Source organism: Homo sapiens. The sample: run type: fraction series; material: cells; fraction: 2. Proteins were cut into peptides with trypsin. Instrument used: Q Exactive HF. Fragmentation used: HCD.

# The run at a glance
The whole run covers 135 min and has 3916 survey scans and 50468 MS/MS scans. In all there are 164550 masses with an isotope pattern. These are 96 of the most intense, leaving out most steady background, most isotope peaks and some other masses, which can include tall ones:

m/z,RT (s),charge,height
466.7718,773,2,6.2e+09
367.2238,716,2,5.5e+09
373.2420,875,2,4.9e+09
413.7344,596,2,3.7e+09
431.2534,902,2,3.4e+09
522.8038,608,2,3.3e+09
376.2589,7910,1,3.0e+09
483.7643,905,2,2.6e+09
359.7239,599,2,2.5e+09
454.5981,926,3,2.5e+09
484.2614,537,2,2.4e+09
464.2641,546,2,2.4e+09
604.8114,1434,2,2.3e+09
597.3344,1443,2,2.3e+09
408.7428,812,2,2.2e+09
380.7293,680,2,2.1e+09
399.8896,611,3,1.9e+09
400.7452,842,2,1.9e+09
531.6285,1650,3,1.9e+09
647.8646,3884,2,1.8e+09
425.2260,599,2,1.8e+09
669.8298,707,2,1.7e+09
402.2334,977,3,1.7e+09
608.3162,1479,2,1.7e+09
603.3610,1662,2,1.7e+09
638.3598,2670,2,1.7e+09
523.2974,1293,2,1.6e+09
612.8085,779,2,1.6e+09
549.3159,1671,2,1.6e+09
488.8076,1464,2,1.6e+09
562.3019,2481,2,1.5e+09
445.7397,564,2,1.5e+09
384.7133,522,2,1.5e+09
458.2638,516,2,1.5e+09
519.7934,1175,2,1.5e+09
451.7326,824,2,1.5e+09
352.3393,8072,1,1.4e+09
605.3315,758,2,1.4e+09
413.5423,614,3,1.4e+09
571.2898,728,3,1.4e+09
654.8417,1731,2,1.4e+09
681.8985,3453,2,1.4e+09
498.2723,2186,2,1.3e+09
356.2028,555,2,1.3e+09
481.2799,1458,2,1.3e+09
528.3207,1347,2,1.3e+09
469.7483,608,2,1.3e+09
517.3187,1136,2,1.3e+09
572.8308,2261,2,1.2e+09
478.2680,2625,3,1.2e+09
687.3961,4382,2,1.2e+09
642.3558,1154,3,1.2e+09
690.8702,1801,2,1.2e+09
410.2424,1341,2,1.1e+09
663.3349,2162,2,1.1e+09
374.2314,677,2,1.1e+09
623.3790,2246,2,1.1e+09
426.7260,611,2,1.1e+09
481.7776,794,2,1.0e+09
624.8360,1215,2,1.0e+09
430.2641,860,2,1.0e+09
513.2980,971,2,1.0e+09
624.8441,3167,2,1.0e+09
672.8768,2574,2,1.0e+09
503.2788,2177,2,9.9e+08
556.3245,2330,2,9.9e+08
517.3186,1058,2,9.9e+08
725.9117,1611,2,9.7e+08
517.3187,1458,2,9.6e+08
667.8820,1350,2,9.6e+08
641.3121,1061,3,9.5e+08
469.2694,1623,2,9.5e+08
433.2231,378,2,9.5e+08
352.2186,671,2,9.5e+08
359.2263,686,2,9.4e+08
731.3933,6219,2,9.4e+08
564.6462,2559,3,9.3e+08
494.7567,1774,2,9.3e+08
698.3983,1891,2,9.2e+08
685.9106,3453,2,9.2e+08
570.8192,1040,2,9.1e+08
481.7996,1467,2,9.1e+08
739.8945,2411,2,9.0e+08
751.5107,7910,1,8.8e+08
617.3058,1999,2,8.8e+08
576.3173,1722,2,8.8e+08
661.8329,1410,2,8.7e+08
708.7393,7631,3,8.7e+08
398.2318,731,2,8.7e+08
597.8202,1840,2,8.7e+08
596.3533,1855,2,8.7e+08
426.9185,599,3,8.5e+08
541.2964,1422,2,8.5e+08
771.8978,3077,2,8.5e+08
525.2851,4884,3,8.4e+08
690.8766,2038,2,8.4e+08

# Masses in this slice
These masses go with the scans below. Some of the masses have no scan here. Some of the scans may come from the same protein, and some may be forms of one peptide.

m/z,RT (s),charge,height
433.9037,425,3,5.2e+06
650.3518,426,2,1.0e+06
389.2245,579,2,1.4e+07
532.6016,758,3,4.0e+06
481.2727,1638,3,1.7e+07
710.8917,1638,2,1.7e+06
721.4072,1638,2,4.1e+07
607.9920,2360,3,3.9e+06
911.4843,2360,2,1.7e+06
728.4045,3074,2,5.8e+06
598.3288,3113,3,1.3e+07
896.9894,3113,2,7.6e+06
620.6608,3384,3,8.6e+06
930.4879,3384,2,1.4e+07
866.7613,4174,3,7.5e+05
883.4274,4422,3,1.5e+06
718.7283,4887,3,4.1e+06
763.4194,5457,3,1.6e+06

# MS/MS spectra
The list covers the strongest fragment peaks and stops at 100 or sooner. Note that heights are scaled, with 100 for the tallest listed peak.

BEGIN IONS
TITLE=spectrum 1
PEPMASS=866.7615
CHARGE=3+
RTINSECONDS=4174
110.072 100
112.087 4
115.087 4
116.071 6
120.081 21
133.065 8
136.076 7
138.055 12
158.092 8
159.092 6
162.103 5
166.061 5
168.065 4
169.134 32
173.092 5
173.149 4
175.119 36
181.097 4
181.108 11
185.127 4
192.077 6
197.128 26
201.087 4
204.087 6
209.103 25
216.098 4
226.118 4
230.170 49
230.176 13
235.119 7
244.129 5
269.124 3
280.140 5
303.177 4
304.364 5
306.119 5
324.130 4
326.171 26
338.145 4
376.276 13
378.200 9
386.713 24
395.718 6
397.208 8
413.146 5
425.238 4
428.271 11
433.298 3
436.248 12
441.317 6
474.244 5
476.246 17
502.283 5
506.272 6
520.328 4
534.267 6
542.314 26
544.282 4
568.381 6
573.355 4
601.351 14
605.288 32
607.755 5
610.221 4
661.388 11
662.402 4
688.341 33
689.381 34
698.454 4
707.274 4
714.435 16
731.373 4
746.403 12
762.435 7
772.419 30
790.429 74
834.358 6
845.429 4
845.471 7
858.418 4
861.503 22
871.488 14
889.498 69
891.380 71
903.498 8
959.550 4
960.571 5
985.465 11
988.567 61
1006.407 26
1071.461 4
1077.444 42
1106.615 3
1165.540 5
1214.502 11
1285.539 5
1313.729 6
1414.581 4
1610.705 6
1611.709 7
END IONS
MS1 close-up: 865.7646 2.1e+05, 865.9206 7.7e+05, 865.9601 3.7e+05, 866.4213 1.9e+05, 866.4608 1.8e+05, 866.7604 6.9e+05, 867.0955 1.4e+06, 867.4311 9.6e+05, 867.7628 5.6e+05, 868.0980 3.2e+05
Best match: (+229.16)-PTNFTVVPVEAHADGGGDETAER
Confidence: very strong, 99%
Marked peaks: imm H 110.072, imm R-NH3 112.087, imm F 120.081, y1-NH3 158.092, internal VP-CO 169.134, internal TA 173.092, y1 175.119, internal AH-CO 181.108, internal VP 197.128, internal EA 201.087, internal AH 209.103, internal TN 216.098, whole tag 230.170, internal AHA 280.140, internal HAD 324.130, internal PVE 326.171, internal EAH 338.145, internal PVEA 397.208, internal VPVE 425.238, b2 428.271, y4 476.246, internal PVEAH 534.267, b3 542.314, y5 605.288, y12 2+ 607.755, a4 661.388, b4 689.381, a5 762.435, b5-H2O 772.419, b5 790.429, y8 834.358, a6 861.503, b6-H2O 871.488, b6 889.498, y9 891.380, a7 960.571, b7 988.567, y10 1006.407, y11 1077.444, y12 1214.502, y13 1285.539, b10 1313.729, y14 1414.581, y16 1610.705, y16 isotope 1611.709

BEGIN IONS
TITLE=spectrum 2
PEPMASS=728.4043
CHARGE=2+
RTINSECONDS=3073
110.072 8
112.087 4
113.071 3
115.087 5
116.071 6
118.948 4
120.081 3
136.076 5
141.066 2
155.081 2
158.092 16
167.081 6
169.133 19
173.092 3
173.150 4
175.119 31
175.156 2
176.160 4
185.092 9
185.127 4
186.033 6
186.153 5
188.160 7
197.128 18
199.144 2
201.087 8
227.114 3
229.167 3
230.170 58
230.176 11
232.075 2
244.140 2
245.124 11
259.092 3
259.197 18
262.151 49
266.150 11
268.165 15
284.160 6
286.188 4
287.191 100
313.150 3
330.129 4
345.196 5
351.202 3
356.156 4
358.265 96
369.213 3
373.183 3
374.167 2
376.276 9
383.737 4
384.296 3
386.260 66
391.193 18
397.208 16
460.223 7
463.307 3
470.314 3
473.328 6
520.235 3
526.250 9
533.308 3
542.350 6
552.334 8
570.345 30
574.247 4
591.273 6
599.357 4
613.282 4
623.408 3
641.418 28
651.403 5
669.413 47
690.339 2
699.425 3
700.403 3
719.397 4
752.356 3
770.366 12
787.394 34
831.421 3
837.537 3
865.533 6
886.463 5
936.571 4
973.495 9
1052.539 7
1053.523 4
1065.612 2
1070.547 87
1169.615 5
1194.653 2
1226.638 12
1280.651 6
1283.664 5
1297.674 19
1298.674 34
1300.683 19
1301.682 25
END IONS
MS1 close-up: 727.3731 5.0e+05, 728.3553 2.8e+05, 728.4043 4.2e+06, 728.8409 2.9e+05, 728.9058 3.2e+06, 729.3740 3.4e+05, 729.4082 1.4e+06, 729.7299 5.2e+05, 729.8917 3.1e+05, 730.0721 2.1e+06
Best match: (+229.16)-GVPSVPVAEESR
Confidence: very strong, 99%
Marked peaks: imm R-NH3 112.087, y1-NH3 158.092, internal PS-H2O 167.081, internal VP-CO 169.133, internal AE-CO 173.092, y1 175.119, internal PS 185.092, internal VP 197.128, internal AE 201.087, whole tag 230.170, y2-H2O 244.140, y2-NH3 245.124, internal EE 259.092, a1 259.197, y2 262.151, internal VPS-H2O 266.150, internal PVA 268.165, internal VPS 284.160, b1 287.191, internal AEE 330.129, a2 358.265, y3-H2O 373.183, y3-NH3 374.167, b2 386.260, y3 391.193, internal PVAE 397.208, y4 520.235, internal PVAEE 526.250, a4 542.350, b4-H2O 552.334, b4 570.345, y5-NH3 574.247, y5 591.273, internal PVAEES 613.282, a5 641.418, b5-H2O 651.403, b5 669.413, y6 690.339, p-H2O 2+ 719.397, y7-NH3 770.366, y7 787.394, a7 837.537, b7 865.533, y8 886.463, b8 936.571, y9 973.495, y10-H2O 1052.539, y10-NH3 1053.523, b9 1065.612, y10 1070.547, y11 1169.615, b10 1194.653

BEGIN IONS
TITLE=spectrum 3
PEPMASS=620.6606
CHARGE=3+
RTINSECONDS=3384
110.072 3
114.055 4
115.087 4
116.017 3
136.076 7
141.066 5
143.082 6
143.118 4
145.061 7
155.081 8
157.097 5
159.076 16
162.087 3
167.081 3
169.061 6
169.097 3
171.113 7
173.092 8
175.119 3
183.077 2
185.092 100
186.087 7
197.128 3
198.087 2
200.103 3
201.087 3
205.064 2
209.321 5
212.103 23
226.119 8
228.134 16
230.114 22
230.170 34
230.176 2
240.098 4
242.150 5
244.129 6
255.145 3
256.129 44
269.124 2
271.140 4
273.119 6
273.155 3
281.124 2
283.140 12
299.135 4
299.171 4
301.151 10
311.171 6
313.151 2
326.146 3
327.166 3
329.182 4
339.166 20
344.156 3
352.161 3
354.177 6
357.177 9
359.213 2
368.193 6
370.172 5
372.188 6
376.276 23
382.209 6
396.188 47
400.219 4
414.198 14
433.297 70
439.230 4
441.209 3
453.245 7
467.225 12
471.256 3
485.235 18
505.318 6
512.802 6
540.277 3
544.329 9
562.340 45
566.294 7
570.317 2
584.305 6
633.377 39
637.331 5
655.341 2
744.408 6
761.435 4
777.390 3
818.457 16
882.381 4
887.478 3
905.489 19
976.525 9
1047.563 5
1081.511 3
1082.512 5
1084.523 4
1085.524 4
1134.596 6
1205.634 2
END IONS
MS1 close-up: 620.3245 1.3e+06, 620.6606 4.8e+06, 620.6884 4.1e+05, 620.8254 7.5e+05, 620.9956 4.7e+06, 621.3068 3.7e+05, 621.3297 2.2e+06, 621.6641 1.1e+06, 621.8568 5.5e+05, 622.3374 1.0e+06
Best match: (+42.01)-AAATGAVAASAASGQAEGK(+229.16)
Confidence: very strong, 99%
Marked peaks: b1 114.055, internal AA-CO 115.087, internal TG-H2O 141.066, internal AA 143.082, internal AV-CO 143.118, internal SG 145.061, internal AT-H2O 155.081, a2 157.097, internal TG 159.076, b2-H2O 167.081, internal AV 171.113, internal AT 173.092, internal AE-H2O 183.077, b2 185.092, internal GQ 186.087, internal QA 200.103, internal AE 201.087, internal ATG-H2O 212.103, internal AAT-H2O 226.119, a3 228.134, internal ATG 230.114, whole tag 230.170, internal AVA 242.150, internal AAT 244.129, b3 256.129, internal SGQ 273.119, internal GAVA 299.171, internal AATG 301.151, a4 329.182, b4-H2O 339.166, internal ASGQ 344.156, b4 357.177, y1 376.276, b5-H2O 396.188, b5 414.198, y2 433.297, y7 2+ 453.245, b6-H2O 467.225, b6 485.235, y3-H2O 544.329, y3 562.340, b7-H2O 566.294, b7 584.305, y4 633.377, b8-H2O 637.331, b8 655.341, y5-NH3 744.408, y5 761.435, y6 818.457, y7-H2O 887.478, y7 905.489, y8 976.525, y9 1047.563, y10 1134.596, y11 1205.634

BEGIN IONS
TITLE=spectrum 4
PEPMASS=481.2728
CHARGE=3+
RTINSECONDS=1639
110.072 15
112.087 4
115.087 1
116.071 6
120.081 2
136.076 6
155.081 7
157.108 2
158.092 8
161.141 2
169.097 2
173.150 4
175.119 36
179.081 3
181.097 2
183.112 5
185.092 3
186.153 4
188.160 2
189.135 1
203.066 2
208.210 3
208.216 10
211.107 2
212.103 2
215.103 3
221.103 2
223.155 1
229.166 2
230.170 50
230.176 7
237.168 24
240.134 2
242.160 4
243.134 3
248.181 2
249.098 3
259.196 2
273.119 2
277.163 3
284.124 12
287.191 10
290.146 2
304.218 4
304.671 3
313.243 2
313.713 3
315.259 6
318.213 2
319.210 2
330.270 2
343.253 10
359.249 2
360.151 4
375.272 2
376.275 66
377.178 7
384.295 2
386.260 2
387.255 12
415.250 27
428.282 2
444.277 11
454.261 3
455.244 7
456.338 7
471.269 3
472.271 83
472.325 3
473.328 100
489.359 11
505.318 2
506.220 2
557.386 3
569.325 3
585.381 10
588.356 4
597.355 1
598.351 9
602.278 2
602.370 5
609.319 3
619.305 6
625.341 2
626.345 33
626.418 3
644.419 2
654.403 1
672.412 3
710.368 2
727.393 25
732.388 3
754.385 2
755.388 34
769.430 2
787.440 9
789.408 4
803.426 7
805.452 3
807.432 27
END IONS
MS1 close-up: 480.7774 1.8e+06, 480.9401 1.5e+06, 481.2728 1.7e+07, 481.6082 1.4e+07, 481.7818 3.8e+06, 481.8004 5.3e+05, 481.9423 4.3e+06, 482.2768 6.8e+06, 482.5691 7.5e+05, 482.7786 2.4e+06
Best match: (+229.16)-GQGPGEVDPK(+229.16)
Confidence: very strong, 99%
Marked peaks: internal GP 155.081, internal GPG 212.103, internal VD 215.103, whole tag 230.170, y2 2+ 237.168, a1 259.196, internal PGE 284.124, b1 287.191, y1-NH3 359.249, y1 376.275, a2 387.255, b2 415.250, a3 444.277, b3-H2O 454.261, b3-NH3 455.244, b3 472.271, y2 473.328, b4 569.325, y3 588.356, a5 598.351, b5-NH3 609.319, b5 626.345, a6 727.393, b6 755.388

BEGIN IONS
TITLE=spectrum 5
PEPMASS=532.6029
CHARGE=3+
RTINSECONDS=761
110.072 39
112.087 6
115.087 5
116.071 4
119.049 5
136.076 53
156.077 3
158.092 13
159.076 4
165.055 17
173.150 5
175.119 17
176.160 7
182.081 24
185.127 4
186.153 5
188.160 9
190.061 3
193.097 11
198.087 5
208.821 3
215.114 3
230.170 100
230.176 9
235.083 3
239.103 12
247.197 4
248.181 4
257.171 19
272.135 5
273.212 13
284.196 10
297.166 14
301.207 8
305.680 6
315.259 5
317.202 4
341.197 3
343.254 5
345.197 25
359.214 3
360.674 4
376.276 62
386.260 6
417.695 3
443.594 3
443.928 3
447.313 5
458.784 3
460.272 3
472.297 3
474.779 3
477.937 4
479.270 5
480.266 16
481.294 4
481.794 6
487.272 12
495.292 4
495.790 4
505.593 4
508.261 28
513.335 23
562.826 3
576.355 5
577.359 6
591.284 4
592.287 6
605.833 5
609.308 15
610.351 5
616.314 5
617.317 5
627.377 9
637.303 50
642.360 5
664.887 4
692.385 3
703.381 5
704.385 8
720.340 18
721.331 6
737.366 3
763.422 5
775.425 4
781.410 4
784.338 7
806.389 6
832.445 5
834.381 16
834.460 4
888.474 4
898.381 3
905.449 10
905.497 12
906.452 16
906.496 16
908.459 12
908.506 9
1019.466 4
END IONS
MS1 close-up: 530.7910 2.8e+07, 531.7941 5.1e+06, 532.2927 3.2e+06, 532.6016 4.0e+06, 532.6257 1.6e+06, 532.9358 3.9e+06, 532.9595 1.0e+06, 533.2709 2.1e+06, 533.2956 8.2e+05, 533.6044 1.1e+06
Best match: (+229.16)-DYEM(+15.99)NANHK(+229.16)
Confidence: very strong, 99%
Marked peaks: imm H 110.072, imm Y 136.076, whole tag 230.170, y2 2+ 257.171, y3-NH3 2+ 305.680, a1 317.202, y4-NH3 2+ 341.197, b1 345.197, y1 376.276, a2 480.266, b2 508.261, y2 513.335, a3 609.308, y3-NH3 610.351, y3 627.377, b3 637.303, b4-CH4SO 720.340, b4 784.338, b5-CH4SO 834.381, b5 898.381, b7-CH4SO 1019.466

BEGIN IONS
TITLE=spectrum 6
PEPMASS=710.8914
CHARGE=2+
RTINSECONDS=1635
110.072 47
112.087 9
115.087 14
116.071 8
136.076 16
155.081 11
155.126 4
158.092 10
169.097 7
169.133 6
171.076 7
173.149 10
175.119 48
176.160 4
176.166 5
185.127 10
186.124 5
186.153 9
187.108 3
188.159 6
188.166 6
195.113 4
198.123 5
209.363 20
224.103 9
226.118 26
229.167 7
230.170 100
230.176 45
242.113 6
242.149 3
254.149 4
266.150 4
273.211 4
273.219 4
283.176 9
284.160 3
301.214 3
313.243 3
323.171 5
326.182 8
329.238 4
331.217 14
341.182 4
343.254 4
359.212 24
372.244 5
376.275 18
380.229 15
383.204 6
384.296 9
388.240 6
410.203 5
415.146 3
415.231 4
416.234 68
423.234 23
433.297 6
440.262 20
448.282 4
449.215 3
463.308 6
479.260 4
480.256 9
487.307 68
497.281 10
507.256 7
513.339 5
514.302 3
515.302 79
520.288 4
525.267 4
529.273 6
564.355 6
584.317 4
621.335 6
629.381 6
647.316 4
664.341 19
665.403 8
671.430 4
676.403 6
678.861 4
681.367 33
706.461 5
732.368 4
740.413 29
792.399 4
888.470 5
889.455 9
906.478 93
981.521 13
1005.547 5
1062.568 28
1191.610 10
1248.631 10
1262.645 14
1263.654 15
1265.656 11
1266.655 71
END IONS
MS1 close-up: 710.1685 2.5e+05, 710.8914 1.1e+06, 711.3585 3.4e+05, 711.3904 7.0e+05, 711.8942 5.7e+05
Best match: (+229.16)-EGVPQPSGPPAR
Confidence: very strong, 99%
Marked peaks: imm R-NH3 112.087, internal GP 155.081, y1-NH3 158.092, internal PA 169.097, y1 175.119, internal PP 195.113, internal PQ-CO 198.123, internal PSG-H2O 224.103, internal PQ 226.118, whole tag 230.170, internal PSG 242.113, internal GVP 254.149, internal PPA 266.150, internal PQP 323.171, y3-NH3 326.182, a1 331.217, b1 359.212, a2 388.240, internal PQPS 410.203, b2 416.234, y4-NH3 423.234, y4 440.262, y5-NH3 480.256, a3 487.307, y5 497.281, internal PSGPPA 507.256, b3 515.302, y6 584.317, y7-NH3 664.341, y7 681.367, b5 740.413, y8-NH3 792.399, y9-H2O 888.470, y9-NH3 889.455, y9 906.478, b8 981.521, y10 1005.547, y11 1062.568

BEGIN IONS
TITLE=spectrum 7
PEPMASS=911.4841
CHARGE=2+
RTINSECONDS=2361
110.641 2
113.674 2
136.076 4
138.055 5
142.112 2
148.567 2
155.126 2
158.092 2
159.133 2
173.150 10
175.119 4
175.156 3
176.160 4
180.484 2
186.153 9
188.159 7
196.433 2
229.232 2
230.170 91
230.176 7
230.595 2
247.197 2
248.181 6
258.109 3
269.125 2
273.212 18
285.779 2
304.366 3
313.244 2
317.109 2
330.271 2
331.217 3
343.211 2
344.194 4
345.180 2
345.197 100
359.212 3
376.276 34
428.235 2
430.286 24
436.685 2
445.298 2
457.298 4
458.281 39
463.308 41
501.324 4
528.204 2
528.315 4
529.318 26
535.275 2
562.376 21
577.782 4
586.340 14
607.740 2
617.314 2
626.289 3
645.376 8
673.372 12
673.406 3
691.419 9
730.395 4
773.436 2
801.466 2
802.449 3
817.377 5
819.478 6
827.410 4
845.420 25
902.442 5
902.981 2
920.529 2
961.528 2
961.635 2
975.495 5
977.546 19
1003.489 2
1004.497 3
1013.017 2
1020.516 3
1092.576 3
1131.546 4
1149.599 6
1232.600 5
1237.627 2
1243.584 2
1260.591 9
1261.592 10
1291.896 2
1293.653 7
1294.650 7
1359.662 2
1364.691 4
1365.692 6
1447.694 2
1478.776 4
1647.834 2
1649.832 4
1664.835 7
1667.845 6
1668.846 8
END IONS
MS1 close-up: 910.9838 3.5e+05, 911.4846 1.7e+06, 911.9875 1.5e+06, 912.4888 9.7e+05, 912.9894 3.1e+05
Best match: (+229.16)-DIAGSGDGTQEVSK(+229.16)
Confidence: very strong, 99%
Marked peaks: whole tag 230.170, internal QE 258.109, internal GSGD 317.109, b1 345.197, y1 376.276, a2 430.286, y2-H2O 445.298, b2 458.281, y2 463.308, a3 501.324, b3 529.318, y3 562.376, b4 586.340, a5 645.376, b5 673.372, y4-H2O 673.406, y4 691.419, b6 730.395, y5-H2O 801.466, y5-NH3 802.449, y5 819.478, b7-H2O 827.410, b7 845.420, b8 902.442, y6 920.529, a9 975.495, y7 977.546, b9 1003.489, y8 1092.576, b10 1131.546, y9 1149.599, a11 1232.600, b11 1260.591, b11 isotope 1261.592, y11 1293.653, y11 isotope 1294.650, b12 1359.662, y12 1364.691, y12 isotope 1365.692

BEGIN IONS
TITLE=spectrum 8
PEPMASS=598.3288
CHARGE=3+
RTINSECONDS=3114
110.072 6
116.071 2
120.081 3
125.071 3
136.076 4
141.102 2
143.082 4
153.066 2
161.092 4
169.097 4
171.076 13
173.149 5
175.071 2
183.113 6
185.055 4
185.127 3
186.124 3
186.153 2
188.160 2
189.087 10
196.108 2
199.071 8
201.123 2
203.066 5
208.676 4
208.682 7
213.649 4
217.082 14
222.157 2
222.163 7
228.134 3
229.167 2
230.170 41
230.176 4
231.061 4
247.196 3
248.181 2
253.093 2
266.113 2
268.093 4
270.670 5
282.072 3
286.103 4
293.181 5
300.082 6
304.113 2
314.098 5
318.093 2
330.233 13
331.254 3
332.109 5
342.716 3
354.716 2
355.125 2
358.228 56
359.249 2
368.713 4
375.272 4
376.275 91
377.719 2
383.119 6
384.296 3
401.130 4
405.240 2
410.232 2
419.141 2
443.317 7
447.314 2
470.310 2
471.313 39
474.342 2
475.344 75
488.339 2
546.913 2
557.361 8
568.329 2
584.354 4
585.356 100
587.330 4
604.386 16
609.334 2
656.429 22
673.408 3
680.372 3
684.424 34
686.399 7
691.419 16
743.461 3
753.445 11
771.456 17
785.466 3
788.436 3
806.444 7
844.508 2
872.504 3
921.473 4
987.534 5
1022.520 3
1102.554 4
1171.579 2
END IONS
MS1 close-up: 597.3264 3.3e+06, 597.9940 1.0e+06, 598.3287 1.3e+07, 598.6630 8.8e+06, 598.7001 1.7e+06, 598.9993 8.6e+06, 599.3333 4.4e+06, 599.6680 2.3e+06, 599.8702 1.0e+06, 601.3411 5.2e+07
Best match: (+229.16)-QINVSTDDSEVK(+229.16)
Confidence: very strong, 99%
Marked peaks: internal ST-CO 161.092, internal ST-H2O 171.076, internal DS-CO 175.071, internal DS-H2O 185.055, internal ST 189.087, internal TD-H2O 199.071, internal DS 203.066, internal TD 217.082, internal IN 228.134, whole tag 230.170, internal DD 231.061, internal STD-H2O 286.103, internal DDS-H2O 300.082, internal STD 304.113, internal TDD-H2O 314.098, internal DDS 318.093, a1 330.233, internal TDD 332.109, b1 358.228, y1-NH3 359.249, y1 376.275, internal STDD 419.141, a2 443.317, b2 471.313, y2 475.344, a3 557.361, b3-NH3 568.329, b3 585.356, y3 604.386, a4 656.429, y4-H2O 673.408, b4 684.424, y4 691.419, a5 743.461, b5-H2O 753.445, b5 771.456, y5-H2O 788.436, y5 806.444, a6 844.508, b6 872.504, y6 921.473, b7 987.534, y7 1022.520, b8 1102.554, b9-H2O 1171.579

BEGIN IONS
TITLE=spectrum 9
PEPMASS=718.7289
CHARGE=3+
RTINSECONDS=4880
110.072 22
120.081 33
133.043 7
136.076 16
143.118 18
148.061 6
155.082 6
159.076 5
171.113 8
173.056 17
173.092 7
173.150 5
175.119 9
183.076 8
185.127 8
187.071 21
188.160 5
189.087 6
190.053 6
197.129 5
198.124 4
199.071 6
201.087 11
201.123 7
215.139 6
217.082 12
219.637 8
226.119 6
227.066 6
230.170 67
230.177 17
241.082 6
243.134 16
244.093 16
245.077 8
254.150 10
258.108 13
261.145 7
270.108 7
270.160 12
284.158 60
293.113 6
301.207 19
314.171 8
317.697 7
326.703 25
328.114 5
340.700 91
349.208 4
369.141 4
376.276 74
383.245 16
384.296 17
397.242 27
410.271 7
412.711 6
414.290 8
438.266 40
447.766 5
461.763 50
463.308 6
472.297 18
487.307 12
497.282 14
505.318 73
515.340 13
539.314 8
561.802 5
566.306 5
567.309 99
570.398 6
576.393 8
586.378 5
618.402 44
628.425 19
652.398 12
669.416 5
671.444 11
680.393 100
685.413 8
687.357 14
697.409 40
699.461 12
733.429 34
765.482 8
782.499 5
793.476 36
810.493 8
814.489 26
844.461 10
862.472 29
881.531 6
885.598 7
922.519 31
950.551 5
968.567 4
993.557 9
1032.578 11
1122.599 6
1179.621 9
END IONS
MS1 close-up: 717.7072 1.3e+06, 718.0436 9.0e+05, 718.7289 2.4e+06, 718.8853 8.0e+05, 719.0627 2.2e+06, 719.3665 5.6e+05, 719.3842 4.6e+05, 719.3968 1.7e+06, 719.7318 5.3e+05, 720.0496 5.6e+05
Best match: (+229.16)-AHELIEAEGIEDIEK(+229.16)
Confidence: very strong, 99%
Marked peaks: imm H 110.072, internal GI-CO 143.118, internal EG-CO 159.076, internal GI 171.113, internal EA-CO 173.092, internal EA-H2O 183.076, internal EG 187.071, internal EA 201.087, internal EL-CO 215.139, internal ED-CO 217.082, b2 2+ 219.637, internal ED-H2O 227.066, whole tag 230.170, internal EL 243.134, internal ED 245.077, internal AEG 258.108, b3 2+ 284.158, b1 301.207, internal IEA 314.171, b4 2+ 340.700, y1 376.276, b5 2+ 397.242, a2 410.271, b2 438.266, b6 2+ 461.763, y2-H2O 487.307, b7 2+ 497.282, y2 505.318, a3 539.314, b8 2+ 561.802, b3 567.309, y3 618.402, a4 652.398, b4 680.393, y4 733.429, a5 765.482, b5 793.476, y5-H2O 844.461, y5 862.472, b6 922.519, b7 993.557, y7 1032.578, b8 1122.599, b9 1179.621

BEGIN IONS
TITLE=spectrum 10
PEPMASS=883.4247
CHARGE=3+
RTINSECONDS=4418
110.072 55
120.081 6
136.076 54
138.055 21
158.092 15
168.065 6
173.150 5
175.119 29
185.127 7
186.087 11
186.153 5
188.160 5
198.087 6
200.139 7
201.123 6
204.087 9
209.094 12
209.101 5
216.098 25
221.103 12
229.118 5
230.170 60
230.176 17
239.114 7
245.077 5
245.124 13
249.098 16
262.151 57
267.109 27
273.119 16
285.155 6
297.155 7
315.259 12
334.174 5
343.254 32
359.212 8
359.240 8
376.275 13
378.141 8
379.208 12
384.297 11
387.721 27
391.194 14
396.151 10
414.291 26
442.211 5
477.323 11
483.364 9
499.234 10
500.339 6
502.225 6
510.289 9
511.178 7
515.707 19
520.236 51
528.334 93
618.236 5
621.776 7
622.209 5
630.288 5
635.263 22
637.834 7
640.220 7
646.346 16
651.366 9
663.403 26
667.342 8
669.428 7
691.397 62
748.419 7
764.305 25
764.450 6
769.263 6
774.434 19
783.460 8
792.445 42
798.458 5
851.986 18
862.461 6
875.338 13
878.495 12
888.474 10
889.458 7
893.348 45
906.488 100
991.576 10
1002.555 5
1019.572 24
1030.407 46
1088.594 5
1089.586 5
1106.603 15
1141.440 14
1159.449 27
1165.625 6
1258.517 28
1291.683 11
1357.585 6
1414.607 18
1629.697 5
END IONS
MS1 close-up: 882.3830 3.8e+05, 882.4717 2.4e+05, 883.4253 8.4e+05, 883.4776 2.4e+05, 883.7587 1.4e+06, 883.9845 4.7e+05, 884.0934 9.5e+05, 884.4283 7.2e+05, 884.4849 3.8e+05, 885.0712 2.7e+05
Best match: (+229.16)-LANYTNLSQGVVEHEEDEESR
Confidence: very strong, 99%
Marked peaks: imm H 110.072, imm Y 136.076, y1-NH3 158.092, y1 175.119, internal AN 186.087, internal TN-H2O 198.087, internal LS 201.123, internal TN 216.098, internal VE 229.118, whole tag 230.170, internal EH-CO 239.114, internal ED 245.077, y2-NH3 245.124, internal EH-H2O 249.098, y2 262.151, internal EH 267.109, internal SQG 273.119, internal QGV 285.155, a1 315.259, b1 343.254, internal EHE-H2O 378.141, y3 391.194, internal EHE 396.151, b2 414.291, a3 500.339, y4-H2O 502.225, internal HEED 511.178, y8 2+ 515.707, y4 520.236, b3 528.334, y5-NH3 618.236, y5 635.263, a4 663.403, b4 691.397, y6 764.305, a5 764.450, b5-H2O 774.434, b5 792.445, y7-H2O 875.338, a6 878.495, b6-H2O 888.474, b6-NH3 889.458, y7 893.348, b6 906.488, a7 991.576, b7 1019.572, y8 1030.407, b8-H2O 1088.594, b8-NH3 1089.586, b8 1106.603, y9-H2O 1141.440, y9 1159.449, y10 1258.517, b10 1291.683, y11 1357.585, y12 1414.607, y14 1629.697

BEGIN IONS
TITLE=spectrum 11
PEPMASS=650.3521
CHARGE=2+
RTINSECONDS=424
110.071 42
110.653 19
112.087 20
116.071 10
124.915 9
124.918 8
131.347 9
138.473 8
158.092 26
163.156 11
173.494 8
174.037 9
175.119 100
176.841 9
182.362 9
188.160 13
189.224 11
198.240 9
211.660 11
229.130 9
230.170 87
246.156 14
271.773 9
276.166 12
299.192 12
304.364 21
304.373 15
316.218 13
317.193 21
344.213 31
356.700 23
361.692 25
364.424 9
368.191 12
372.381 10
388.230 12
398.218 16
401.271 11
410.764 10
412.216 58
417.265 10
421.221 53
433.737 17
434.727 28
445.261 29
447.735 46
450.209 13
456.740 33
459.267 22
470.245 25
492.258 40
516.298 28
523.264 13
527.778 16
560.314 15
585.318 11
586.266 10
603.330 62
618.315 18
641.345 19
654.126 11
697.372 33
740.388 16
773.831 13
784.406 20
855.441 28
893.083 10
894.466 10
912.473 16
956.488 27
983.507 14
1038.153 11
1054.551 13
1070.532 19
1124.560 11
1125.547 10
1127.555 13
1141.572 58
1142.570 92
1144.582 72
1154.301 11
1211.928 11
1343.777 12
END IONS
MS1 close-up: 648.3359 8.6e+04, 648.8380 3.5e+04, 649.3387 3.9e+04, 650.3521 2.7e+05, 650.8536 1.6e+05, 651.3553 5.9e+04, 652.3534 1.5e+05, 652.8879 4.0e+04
Best match: (+229.16)-NTASHTAAAAR
Confidence: very strong, 99%
Marked peaks: imm H 110.071, imm R-NH3 112.087, y1-NH3 158.092, y1 175.119, y2-NH3 229.130, whole tag 230.170, y2 246.156, a1 316.218, y3 317.193, b1 344.213, b5-H2O 2+ 361.692, y4 388.230, b6-H2O 2+ 412.216, a2 417.265, b6 2+ 421.221, b2 445.261, b7-H2O 2+ 447.735, b7 2+ 456.740, y5 459.267, b8 2+ 492.258, b3 516.298, b9 2+ 527.778, y6 560.314, b4-H2O 585.318, b4 603.330, p-H2O 2+ 641.345, y7 697.372, b5 740.388, y8 784.406, y9 855.441, b7-H2O 894.466, b7 912.473, y10 956.488, b8 983.507, b9 1054.551

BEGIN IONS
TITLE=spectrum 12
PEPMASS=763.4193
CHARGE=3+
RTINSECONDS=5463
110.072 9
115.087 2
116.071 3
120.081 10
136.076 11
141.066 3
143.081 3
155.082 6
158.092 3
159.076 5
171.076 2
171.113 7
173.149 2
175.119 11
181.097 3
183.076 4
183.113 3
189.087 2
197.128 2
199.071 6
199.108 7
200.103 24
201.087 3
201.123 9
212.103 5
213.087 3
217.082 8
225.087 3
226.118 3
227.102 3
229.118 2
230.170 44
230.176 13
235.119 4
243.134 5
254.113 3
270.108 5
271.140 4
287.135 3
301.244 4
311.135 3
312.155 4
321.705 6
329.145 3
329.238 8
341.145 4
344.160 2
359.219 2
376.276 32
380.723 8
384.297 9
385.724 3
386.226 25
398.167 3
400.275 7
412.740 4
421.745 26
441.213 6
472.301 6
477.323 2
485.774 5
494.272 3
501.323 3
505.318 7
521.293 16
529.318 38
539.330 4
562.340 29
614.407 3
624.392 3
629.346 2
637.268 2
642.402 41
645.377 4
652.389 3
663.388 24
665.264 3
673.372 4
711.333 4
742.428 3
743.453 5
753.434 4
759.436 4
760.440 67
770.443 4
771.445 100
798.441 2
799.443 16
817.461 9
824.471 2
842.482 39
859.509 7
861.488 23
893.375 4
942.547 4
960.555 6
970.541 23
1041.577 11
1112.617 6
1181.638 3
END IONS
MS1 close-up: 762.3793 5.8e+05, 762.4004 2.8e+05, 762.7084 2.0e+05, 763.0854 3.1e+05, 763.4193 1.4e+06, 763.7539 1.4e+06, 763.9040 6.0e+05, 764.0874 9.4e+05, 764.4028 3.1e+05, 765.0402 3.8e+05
Best match: (+229.16)-VAELEAQAASEVTPTGEK(+229.16)
Confidence: very strong, 99%
Marked peaks: internal AA-CO 115.087, internal AS-H2O 141.066, internal AA 143.081, internal AS 159.076, internal TP-CO 171.113, internal TP-H2O 181.097, internal AE-H2O 183.076, internal VT-H2O 183.113, internal SE-CO 189.087, internal SE-H2O 199.071, internal TP 199.108, internal AQ 200.103, internal AE 201.087, internal VT 201.123, internal SE 217.082, internal EV 229.118, whole tag 230.170, internal EL 243.134, internal AQA 271.140, a1 301.244, internal EAQ-H2O 311.135, internal EAQ 329.145, b1 329.238, y1 376.276, y5 2+ 380.723, b2 400.275, a3 501.323, y2 505.318, b3 529.318, y3 562.340, a4 614.407, b4-H2O 624.392, b4 642.402, y4-H2O 645.377, y4 663.388, y5-H2O 742.428, a5 743.453, b5-H2O 753.434, y5 760.440, b5 771.445, b6-H2O 824.471, b6 842.482, y6 861.488, y7-H2O 942.547, y7 960.555, b7 970.541, b8 1041.577, b9 1112.617, b10-H2O 1181.638

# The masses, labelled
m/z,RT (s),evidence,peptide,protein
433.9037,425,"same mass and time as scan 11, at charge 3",(+229.16)-NTASHTAAAAR,SLC12A7
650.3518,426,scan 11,(+229.16)-NTASHTAAAAR,SLC12A7
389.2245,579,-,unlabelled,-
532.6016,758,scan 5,(+229.16)-DYEM(+15.99)NANHK(+229.16),SLTM
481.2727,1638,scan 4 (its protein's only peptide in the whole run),(+229.16)-GQGPGEVDPK(+229.16),NDUFB7 (rests on one peptide)
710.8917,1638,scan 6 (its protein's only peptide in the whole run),(+229.16)-EGVPQPSGPPAR,ERCC1 (rests on one peptide)
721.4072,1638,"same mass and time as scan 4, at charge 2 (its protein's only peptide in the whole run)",(+229.16)-GQGPGEVDPK(+229.16),NDUFB7 (rests on one peptide)
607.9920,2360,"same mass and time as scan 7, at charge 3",(+229.16)-DIAGSGDGTQEVSK(+229.16),SLTM
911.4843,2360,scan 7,(+229.16)-DIAGSGDGTQEVSK(+229.16),SLTM
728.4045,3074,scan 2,(+229.16)-GVPSVPVAEESR,SLC12A7
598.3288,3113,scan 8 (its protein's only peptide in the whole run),(+229.16)-QINVSTDDSEVK(+229.16),PRPF4 (rests on one peptide)
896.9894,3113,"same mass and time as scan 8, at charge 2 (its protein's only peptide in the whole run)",(+229.16)-QINVSTDDSEVK(+229.16),PRPF4 (rests on one peptide)
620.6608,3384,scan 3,(+42.01)-AAATGAVAASAASGQAEGK(+229.16),SLTM
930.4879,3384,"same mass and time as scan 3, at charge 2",(+42.01)-AAATGAVAASAASGQAEGK(+229.16),SLTM
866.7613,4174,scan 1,(+229.16)-PTNFTVVPVEAHADGGGDETAER,SLC12A7
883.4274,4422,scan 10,(+229.16)-LANYTNLSQGVVEHEEDEESR,SLC12A7
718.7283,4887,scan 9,(+229.16)-AHELIEAEGIEDIEK(+229.16),SLTM
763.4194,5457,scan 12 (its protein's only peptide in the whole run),(+229.16)-VAELEAQAASEVTPTGEK(+229.16),HOMER3 (rests on one peptide)

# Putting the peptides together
- Scans 1, 2, 10 and 11: 4 peptides of Solute carrier family 12 member 7 (SLC12A7, Q9Y666). These scans cover residues 2-24, 89-109, 394-405 and 957-967 of its 1083 residues.
- Scans 3, 5, 7 and 9: 4 peptides of SAFB-like transcription modulator (SLTM, Q9NWH9). These scans cover residues 2-20, 151-165, 197-210 and 296-304 of its 1034 residues.